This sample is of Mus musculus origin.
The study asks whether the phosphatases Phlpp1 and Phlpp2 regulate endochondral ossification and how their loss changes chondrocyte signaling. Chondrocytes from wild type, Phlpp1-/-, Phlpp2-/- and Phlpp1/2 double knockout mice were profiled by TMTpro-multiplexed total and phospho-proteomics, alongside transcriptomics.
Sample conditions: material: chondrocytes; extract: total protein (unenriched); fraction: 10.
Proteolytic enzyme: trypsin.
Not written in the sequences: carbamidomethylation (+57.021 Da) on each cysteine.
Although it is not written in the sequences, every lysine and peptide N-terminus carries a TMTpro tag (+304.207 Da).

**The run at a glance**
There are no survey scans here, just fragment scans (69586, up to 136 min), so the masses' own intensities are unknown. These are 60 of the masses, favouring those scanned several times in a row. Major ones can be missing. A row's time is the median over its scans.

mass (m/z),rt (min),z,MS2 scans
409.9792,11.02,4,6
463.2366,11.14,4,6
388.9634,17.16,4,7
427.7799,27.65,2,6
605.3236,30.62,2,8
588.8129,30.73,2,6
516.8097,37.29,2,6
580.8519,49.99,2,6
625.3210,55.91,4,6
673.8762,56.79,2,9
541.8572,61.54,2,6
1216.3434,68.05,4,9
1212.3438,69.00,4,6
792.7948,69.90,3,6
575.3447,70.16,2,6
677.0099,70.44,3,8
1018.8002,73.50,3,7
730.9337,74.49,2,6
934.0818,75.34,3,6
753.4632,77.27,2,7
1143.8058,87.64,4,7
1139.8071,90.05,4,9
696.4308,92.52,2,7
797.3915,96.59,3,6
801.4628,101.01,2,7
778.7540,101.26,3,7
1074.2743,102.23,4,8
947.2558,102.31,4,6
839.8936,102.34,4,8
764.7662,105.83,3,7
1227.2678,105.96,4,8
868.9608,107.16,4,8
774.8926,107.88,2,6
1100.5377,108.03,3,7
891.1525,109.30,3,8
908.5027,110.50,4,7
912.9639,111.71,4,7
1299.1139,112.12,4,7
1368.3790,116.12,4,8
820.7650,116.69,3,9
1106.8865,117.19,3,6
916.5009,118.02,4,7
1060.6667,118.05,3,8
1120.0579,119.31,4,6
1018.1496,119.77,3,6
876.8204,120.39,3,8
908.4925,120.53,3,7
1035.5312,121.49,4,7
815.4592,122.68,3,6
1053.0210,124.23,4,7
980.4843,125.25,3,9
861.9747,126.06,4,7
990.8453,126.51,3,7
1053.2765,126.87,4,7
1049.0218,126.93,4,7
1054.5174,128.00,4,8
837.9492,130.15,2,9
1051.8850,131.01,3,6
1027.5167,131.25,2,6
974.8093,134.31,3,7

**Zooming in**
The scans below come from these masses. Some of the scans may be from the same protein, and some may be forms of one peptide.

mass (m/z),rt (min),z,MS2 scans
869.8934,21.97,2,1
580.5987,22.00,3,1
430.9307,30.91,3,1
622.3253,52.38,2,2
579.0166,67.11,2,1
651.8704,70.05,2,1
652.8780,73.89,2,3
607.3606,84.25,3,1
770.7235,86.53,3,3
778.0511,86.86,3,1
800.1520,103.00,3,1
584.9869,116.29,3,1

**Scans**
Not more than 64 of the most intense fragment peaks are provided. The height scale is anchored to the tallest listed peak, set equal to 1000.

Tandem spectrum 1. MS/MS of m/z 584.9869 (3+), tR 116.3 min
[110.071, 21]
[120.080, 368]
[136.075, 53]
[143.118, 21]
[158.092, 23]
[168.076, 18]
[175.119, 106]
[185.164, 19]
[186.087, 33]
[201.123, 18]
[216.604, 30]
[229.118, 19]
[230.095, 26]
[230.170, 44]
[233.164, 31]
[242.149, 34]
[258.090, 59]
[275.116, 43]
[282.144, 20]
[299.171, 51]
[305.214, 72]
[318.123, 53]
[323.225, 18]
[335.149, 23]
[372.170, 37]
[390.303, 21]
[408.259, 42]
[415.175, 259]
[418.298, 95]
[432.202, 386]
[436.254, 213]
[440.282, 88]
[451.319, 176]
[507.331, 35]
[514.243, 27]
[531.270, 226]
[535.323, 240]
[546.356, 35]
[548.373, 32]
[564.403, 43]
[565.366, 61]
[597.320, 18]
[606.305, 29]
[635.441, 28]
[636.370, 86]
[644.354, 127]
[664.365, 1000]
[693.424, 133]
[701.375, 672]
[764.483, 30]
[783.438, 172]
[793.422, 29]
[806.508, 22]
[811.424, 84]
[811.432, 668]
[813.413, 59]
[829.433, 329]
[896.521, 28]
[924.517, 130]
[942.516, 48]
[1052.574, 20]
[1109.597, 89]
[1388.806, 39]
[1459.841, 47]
Fragment annotation:
175.119  y1 +R
335.149  y2 +C
168.076  y2++
432.202  y3 +P
216.604  y3++
531.270  y4 +V
644.354  y5 +I
701.375  y6 +G
829.433  y7 +Q
942.516  y8 +L
436.254  b1 +M
535.323  b2 +V
664.365  b3 +E
811.432  b4 +F
924.517  b5 +L
1052.574  b6 +Q
1109.597  b7 +G
158.092  y1-NH3
318.123  y2-NH3
415.175  y3-NH3
514.243  y4-NH3
793.422  b4-H2O
408.259  a1
507.331  a2
636.370  a3
783.438  a4
896.521  a5
186.087  internal-QG
201.123  internal-VE-CO
229.118  internal-VE
230.095  internal-PC-CO
242.149  internal-LQ
258.090  internal-PC
299.171  internal-LQG
120.080  imm F
305.214  whole tag
Peptide: MVEFLQGIVPCR
Estimated probability: 0.99
Could also be: none

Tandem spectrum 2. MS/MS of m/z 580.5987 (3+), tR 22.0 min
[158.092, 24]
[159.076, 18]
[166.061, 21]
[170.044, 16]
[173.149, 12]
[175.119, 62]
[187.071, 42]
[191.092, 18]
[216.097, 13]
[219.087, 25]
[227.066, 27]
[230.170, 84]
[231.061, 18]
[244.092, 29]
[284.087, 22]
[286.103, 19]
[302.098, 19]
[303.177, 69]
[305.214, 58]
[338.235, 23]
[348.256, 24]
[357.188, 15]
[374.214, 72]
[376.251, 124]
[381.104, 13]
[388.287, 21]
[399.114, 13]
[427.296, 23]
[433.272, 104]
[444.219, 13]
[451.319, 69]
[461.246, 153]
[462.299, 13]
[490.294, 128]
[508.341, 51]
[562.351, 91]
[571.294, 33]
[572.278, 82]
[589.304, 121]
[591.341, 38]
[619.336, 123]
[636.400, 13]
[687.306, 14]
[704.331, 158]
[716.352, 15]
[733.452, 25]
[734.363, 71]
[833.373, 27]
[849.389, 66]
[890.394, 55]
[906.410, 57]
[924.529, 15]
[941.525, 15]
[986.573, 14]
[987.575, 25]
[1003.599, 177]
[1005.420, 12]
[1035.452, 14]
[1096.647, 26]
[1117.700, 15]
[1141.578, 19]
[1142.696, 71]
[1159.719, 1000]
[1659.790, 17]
Fragment annotation:
175.119  y1 +R
303.177  y3 +GA
374.214  y4 +A
461.246  y5 +S
589.304  y6 +Q
704.331  y7 +D
833.373  y8 +E
890.394  y9 +G
1005.420  y10 +D
376.251  b1 +A
433.272  b2 +G
490.294  b3 +G
619.336  b4 +E
734.363  b5 +D
849.389  b6 +D
906.410  b7 +G
1035.452  b8 +E
158.092  y1-NH3
357.188  y4-NH3
444.219  y5-NH3
571.294  y6-H2O
572.278  y6-NH3
687.306  y7-NH3
716.352  b5-H2O
348.256  a1
462.299  a3
591.341  a4
159.076  internal-SA
187.071  internal-GE
216.097  internal-QS
231.061  internal-DD
244.092  internal-DQ
284.087  internal-GED-H2O
302.098  internal-GED
305.214  whole tag
Peptide: AGGEDDGEDQSAGAR at M+1
Estimated probability: 0.99
Could also be: none

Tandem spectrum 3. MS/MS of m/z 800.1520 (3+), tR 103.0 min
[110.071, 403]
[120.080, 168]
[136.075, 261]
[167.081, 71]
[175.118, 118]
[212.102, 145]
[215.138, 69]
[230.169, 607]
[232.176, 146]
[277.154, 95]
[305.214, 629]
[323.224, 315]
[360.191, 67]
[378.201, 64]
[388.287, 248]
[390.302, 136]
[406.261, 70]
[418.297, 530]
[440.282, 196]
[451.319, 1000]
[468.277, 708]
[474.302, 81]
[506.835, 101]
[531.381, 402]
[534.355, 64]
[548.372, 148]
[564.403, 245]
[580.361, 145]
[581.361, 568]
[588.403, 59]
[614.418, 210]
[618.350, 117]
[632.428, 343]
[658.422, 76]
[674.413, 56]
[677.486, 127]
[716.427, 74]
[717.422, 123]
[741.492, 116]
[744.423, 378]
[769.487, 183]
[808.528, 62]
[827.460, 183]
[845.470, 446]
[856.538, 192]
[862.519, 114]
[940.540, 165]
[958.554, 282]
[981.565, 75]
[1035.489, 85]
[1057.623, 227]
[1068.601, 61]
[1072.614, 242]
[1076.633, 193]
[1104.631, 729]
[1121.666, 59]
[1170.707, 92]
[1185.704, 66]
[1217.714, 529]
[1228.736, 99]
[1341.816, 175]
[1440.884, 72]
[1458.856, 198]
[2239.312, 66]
Fragment annotation:
451.319  y1 +K
580.361  y2 +E
506.835  y3++ +K
1228.736  y5 +TD
1341.816  y6 +I
1440.884  y7 +V
468.277  b1 +Y
581.361  b2 +L
744.423  b3 +Y
845.470  b4 +T
958.554  b5 +L
1057.623  b6 +V
1170.707  b7 +I
827.460  b4-H2O
940.540  b5-H2O
440.282  a1
716.427  a3
360.191  internal-LYT-H2O
378.201  internal-LYT
136.075  imm Y
305.214  whole tag
Peptide: YLYTLVITDKEK
Estimated probability: 0.99
Could also be: none

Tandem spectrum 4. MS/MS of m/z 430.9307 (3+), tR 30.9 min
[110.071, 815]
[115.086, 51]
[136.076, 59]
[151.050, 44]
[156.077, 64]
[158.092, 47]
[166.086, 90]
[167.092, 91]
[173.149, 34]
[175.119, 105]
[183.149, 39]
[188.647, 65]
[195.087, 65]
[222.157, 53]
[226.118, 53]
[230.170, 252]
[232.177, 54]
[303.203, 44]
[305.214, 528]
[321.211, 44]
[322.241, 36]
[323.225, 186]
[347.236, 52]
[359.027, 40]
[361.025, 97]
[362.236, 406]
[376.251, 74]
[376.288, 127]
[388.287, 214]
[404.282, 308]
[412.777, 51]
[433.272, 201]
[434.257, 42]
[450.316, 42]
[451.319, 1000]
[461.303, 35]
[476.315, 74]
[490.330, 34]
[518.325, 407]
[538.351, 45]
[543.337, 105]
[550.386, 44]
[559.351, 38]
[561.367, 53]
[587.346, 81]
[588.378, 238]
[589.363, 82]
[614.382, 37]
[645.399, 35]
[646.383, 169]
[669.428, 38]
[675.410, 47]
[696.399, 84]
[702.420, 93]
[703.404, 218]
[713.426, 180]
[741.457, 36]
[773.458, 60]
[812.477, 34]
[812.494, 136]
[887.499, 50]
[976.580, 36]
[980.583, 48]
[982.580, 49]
Fragment annotation:
451.319  y1 +K
588.378  y2 +H
645.399  y3 +G
773.458  y5 +GA
887.499  y6 +N
404.282  b1 +V
518.325  b2 +N
646.383  b4 +GA
703.404  b5 +G
376.288  a1
490.330  a2
675.410  a5
167.092  internal-GH-CO
195.087  internal-GH
110.071  imm H
305.214  whole tag
Peptide: VNGAGHK
Estimated probability: 0.90
Could also be: VNAGGHK (0.10)

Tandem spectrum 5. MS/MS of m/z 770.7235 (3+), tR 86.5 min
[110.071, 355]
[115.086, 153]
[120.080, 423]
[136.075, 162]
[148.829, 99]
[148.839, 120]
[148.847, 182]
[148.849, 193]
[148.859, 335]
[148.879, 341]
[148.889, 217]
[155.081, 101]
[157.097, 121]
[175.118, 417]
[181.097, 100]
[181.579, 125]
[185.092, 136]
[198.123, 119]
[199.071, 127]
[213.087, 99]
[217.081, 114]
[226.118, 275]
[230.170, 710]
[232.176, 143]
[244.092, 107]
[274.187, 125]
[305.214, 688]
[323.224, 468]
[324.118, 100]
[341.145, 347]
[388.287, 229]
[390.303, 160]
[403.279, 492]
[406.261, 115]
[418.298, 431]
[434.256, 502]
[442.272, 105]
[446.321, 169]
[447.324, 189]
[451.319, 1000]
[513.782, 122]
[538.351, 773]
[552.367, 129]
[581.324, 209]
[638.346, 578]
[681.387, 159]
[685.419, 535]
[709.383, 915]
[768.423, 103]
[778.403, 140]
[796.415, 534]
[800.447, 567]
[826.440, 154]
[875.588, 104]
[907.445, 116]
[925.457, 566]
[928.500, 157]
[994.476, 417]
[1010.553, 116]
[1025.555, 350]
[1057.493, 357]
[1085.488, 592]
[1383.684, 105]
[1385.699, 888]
Fragment annotation:
451.319  y1 +K
538.351  y2 +S
685.419  y3 +F
800.447  y4 +D
928.500  y5 +Q
1025.555  y6 +P
1385.699  y9 +CIS
434.256  b1 +E
581.324  b2 +F
638.346  b3 +G
709.383  b4 +A
796.415  b5 +S
925.457  b6 +E
1085.488  b7 +C
778.403  b5-H2O
907.445  b6-H2O
406.261  a1
681.387  a4
768.423  a5
1057.493  a7
157.097  internal-SP-CO
185.092  internal-SP
198.123  internal-PQ-CO
199.071  internal-SE-H2O
217.081  internal-SE
226.118  internal-PQ
244.092  internal-QD
341.145  internal-PQD
120.080  imm F
305.214  whole tag
Peptide: EFGASECISPQDFSK
Estimated probability: 0.99
Could also be: none

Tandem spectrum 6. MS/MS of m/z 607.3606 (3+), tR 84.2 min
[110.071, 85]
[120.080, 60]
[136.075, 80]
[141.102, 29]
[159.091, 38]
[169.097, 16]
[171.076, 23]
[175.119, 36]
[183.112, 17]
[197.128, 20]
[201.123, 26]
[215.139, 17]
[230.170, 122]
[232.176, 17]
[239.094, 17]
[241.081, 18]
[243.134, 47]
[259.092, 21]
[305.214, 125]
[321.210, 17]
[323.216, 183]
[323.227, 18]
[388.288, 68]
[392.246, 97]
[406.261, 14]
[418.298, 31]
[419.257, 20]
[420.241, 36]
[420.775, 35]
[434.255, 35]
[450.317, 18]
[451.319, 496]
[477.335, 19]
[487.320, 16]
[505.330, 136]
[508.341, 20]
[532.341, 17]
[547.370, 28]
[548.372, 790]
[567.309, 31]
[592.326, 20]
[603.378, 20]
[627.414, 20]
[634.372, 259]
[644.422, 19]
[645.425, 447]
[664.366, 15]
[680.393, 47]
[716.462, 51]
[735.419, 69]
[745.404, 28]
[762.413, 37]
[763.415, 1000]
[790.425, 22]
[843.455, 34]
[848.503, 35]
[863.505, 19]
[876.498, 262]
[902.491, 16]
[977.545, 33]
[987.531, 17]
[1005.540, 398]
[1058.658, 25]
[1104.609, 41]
Fragment annotation:
451.319  y1 +K
548.372  y2 +P
645.425  y3 +P
323.216  y3++
716.462  y4 +A
392.246  b1 +S
505.330  b2 +I
634.372  b3 +E
763.415  b4 +E
876.498  b5 +I
1005.540  b6 +E
1104.609  b7 +V
627.414  y3-H2O
487.320  b2-H2O
745.404  b4-H2O
987.531  b6-H2O
477.335  a2
735.419  a4
848.503  a5
977.545  a6
141.102  internal-AP-CO
169.097  internal-AP
215.139  internal-IE-CO
241.081  internal-EE-H2O
243.134  internal-IE
259.092  internal-EE
305.214  whole tag
Peptide: SIEEIEVAPPK
Estimated probability: 0.99
Could also be: none

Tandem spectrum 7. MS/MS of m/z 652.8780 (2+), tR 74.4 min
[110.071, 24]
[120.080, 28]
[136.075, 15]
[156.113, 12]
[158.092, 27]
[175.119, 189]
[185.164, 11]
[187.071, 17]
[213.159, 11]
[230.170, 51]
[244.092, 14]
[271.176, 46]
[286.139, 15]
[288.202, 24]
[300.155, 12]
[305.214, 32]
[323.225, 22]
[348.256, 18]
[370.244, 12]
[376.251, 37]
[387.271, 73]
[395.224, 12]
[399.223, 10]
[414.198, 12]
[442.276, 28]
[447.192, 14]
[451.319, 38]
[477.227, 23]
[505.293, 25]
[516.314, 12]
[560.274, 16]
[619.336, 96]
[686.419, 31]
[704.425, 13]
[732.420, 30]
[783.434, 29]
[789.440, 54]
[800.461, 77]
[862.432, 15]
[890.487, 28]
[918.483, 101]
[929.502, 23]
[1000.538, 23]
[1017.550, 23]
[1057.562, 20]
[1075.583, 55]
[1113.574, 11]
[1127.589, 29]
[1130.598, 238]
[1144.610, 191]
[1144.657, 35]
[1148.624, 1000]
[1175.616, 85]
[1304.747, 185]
Fragment annotation:
175.119  y1 +R
288.202  y2 +L
387.271  y3 +V
516.314  y4 +E
686.419  y6 +LG
800.461  y7 +N
929.502  y8 +E
376.251  b1 +A
505.293  b2 +E
619.336  b3 +N
732.420  b4 +L
789.440  b5 +G
918.483  b6 +E
1017.550  b7 +V
158.092  y1-NH3
271.176  y2-NH3
370.244  y3-NH3
783.434  y7-NH3
348.256  a1
704.425  a4
890.487  a6
1304.747  precursor
286.139  internal-GEV
300.155  internal-LGE
399.223  internal-LGEV
414.198  internal-ENLG
305.214  whole tag
Peptide: AENLGEVLR
Estimated probability: 0.99
Could also be: none

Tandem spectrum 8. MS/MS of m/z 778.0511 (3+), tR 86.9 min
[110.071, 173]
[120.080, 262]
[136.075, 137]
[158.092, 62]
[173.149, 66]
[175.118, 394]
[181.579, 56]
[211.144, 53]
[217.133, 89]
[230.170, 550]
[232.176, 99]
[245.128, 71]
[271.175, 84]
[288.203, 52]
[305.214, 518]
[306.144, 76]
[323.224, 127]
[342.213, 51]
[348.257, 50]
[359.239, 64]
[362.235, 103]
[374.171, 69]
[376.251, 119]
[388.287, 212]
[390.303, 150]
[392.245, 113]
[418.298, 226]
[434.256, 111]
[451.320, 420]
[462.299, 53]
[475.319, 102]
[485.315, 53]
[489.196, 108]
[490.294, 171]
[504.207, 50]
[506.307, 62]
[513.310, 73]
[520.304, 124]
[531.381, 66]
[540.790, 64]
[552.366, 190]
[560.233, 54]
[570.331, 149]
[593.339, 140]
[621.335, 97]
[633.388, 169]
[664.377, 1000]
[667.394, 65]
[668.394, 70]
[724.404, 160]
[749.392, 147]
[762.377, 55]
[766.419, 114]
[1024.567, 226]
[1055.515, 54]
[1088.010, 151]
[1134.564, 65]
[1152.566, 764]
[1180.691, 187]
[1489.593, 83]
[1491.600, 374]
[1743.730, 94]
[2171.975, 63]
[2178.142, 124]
Fragment annotation:
451.320  y1 +K
1134.564  y7
434.256  b1 +E
668.394  y3-NH3
120.080  imm F
305.214  whole tag
Peptide: EFGASECISPQDFSK plus a sodium ion in place of a proton (+21.982 Da), site not determined
Estimated probability: 0.25
Could also be: none

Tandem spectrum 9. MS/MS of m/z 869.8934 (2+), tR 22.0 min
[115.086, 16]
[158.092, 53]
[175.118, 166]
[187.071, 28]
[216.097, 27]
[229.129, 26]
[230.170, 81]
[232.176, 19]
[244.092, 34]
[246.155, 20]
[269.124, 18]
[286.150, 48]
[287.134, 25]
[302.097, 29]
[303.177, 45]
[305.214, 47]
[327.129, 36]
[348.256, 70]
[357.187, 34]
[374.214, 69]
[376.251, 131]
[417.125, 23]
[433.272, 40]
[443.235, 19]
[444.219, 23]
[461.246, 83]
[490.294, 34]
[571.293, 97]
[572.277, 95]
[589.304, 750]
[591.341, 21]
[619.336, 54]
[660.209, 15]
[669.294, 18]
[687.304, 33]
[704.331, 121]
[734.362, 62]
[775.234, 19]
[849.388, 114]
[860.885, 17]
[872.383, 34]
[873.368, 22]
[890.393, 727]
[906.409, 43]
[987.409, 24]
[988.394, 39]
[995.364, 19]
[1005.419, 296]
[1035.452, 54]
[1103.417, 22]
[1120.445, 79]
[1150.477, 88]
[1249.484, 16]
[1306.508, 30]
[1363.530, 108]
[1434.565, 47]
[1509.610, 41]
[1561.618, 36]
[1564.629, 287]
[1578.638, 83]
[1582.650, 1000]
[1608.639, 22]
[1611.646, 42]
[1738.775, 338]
Fragment annotation:
175.118  y1 +R
246.155  y2 +A
303.177  y3 +G
374.214  y4 +A
461.246  y5 +S
589.304  y6 +Q
704.331  y7 +D
890.393  y9 +GE
1005.419  y10 +D
1120.445  y11 +D
1249.484  y12 +E
1306.508  y13 +G
1363.530  y14 +G
376.251  b1 +A
433.272  b2 +G
490.294  b3 +G
619.336  b4 +E
734.362  b5 +D
849.388  b6 +D
906.409  b7 +G
1035.452  b8 +E
1150.477  b9 +D
158.092  y1-NH3
229.129  y2-NH3
286.150  y3-NH3
357.187  y4-NH3
443.235  y5-H2O
444.219  y5-NH3
571.293  y6-H2O
572.277  y6-NH3
687.304  y7-NH3
872.383  y9-H2O
873.368  y9-NH3
987.409  y10-H2O
988.394  y10-NH3
1103.417  y11-NH3
348.256  a1
591.341  a4
860.885  precursor-H2O++
1738.775  precursor
187.071  internal-GE
216.097  internal-QS
244.092  internal-DQ
269.124  internal-QSA-H2O
287.134  internal-QSA
302.097  internal-GED
417.125  internal-GEDD
305.214  whole tag
Peptide: AGGEDDGEDQSAGAR
Estimated probability: 0.99
Could also be: none

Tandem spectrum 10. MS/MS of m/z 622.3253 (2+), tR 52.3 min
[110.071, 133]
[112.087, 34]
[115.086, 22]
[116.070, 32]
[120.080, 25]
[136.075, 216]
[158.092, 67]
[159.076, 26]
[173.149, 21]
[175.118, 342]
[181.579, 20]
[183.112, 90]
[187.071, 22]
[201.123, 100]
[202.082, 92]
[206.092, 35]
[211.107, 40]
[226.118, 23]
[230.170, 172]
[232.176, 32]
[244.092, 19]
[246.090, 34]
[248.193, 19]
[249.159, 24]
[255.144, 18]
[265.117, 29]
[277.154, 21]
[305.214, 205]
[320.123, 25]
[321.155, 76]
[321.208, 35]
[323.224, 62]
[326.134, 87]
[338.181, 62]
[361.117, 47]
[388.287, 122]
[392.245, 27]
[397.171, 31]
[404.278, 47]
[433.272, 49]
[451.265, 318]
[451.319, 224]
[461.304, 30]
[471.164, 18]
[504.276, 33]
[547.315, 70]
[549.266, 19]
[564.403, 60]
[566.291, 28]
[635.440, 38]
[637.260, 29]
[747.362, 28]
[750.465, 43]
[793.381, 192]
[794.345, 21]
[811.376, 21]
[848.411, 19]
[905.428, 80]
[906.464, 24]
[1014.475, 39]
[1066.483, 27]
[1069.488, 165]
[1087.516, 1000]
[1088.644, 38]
Fragment annotation:
175.118  y1 +R
338.181  y2 +Y
451.265  y3 +I
566.291  y4 +D
811.376  y6 +NM
433.272  b1 +Q
547.315  b2 +N
793.381  b4 +MD
906.464  b5 +I
158.092  y1-NH3
321.155  y2-NH3
549.266  y4-NH3
794.345  y6-NH3
361.117  internal-NMD
112.087  imm R-NH3
136.075  imm Y
305.214  whole tag
Peptide: QNMDIYR
Estimated probability: 0.99
Could also be: none

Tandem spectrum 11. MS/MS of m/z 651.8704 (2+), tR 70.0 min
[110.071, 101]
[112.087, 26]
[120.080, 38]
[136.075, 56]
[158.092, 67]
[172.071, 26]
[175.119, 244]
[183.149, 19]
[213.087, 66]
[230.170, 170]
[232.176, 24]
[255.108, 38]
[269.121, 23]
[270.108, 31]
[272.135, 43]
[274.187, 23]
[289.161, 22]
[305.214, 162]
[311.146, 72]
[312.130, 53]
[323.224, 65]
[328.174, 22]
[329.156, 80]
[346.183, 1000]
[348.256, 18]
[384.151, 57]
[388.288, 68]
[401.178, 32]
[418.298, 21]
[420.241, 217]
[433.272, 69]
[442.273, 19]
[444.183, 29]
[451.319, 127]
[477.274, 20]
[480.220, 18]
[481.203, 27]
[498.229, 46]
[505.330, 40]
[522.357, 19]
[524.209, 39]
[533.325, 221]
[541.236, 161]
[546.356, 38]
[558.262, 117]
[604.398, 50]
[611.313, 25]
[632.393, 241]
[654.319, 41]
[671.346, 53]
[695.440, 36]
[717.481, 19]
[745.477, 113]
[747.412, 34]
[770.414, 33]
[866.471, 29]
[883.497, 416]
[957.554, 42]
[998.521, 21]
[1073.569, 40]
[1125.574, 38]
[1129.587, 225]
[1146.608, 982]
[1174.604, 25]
Fragment annotation:
175.119  y1 +R
289.161  y2 +N
346.183  y3 +G
558.262  y5 +PD
671.346  y6 +L
770.414  y7 +V
883.497  y8 +L
420.241  b1 +D
533.325  b2 +L
632.393  b3 +V
745.477  b4 +L
957.554  b6 +PD
158.092  y1-NH3
272.135  y2-NH3
328.174  y3-H2O
329.156  y3-NH3
444.183  y4-NH3
541.236  y5-NH3
654.319  y6-NH3
866.471  y8-NH3
505.330  a2
604.398  a3
717.481  a4
172.071  internal-GN
213.087  internal-PD
270.108  internal-PDG
384.151  internal-PDGN
112.087  imm R-NH3
305.214  whole tag
Peptide: DLVLPDGNR
Estimated probability: 0.99
Could also be: none

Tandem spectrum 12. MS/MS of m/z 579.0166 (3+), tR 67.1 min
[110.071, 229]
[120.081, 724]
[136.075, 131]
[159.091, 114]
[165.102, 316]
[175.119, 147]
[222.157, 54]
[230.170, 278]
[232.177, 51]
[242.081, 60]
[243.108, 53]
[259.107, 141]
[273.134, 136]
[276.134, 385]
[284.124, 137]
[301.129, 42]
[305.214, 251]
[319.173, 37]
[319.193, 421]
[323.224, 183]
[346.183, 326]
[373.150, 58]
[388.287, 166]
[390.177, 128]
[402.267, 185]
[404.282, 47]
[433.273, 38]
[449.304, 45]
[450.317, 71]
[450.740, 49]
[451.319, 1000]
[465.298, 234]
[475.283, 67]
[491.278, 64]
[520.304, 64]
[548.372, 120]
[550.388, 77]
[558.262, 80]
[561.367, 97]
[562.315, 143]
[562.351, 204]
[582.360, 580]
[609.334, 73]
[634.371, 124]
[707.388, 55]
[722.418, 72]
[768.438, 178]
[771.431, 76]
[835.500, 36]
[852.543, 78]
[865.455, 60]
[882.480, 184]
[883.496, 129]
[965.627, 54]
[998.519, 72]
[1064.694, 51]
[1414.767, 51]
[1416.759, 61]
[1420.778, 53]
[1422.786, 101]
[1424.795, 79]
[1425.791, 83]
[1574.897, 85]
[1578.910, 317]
Relative to scan 11, this peptide measures about 432.30 Da heavier. Shared peaks include scan 11's y1, y3, y5 and y8. Shifted by that mass: that scan's b1 to 852.543 (b2 here), b2 to 965.627 (b3 here), b3 to 1064.694 (b4 here).
Fragment annotation:
175.119  y1 +R
346.183  y3 +GN
558.262  y5 +PD
883.496  y8 +LVL
998.519  y9 +D
852.543  b2 +KD
965.627  b3 +L
1064.694  b4 +V
305.214  whole tag
Peptide: KDLVLPDGNR
Estimated probability: 0.90
Could also be: none

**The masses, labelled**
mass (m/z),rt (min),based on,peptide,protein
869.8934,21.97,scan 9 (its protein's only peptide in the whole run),AGGEDDGEDQSAGAR,Znf787 (rests on one peptide)
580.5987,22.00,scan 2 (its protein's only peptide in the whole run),AGGEDDGEDQSAGAR at M+1,Znf787 (rests on one peptide)
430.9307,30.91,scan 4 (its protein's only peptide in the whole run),VNGAGHK,Pcsk6 (rests on one peptide)
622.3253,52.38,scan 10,QNMDIYR,Rbm5
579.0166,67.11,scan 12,KDLVLPDGNR,Rbm5
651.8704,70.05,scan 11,DLVLPDGNR,Rbm5
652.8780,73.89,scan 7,AENLGEVLR,Tm9sf4
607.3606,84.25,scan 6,SIEEIEVAPPK,Adh5 (or a close relative)
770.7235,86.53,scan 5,EFGASECISPQDFSK,Adh5
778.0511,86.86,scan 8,EFGASECISPQDFSK with a sodium ion in place of a proton (+21.982 Da); the site is not settled (only a guess),"Adh5, if the peptide is right"
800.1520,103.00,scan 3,YLYTLVITDKEK,Rpl38
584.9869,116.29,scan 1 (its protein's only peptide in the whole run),MVEFLQGIVPCR,Nmd3 (rests on one peptide)

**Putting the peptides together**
- Scans 5 and 6: 2 peptides of Alcohol dehydrogenase class-3 (Adh5, P28474). These scans cover residues 21-31 and 234-248 of its 374 residues. 1 of the peptides could also come from a close relative. Scan 8 may belong here too.
- Scans 10, 11 and 12: 3 peptides of RNA-binding protein 5 (Rbm5, Q91YE7). These scans cover residues 318-327 and 674-680 of its 815 residues.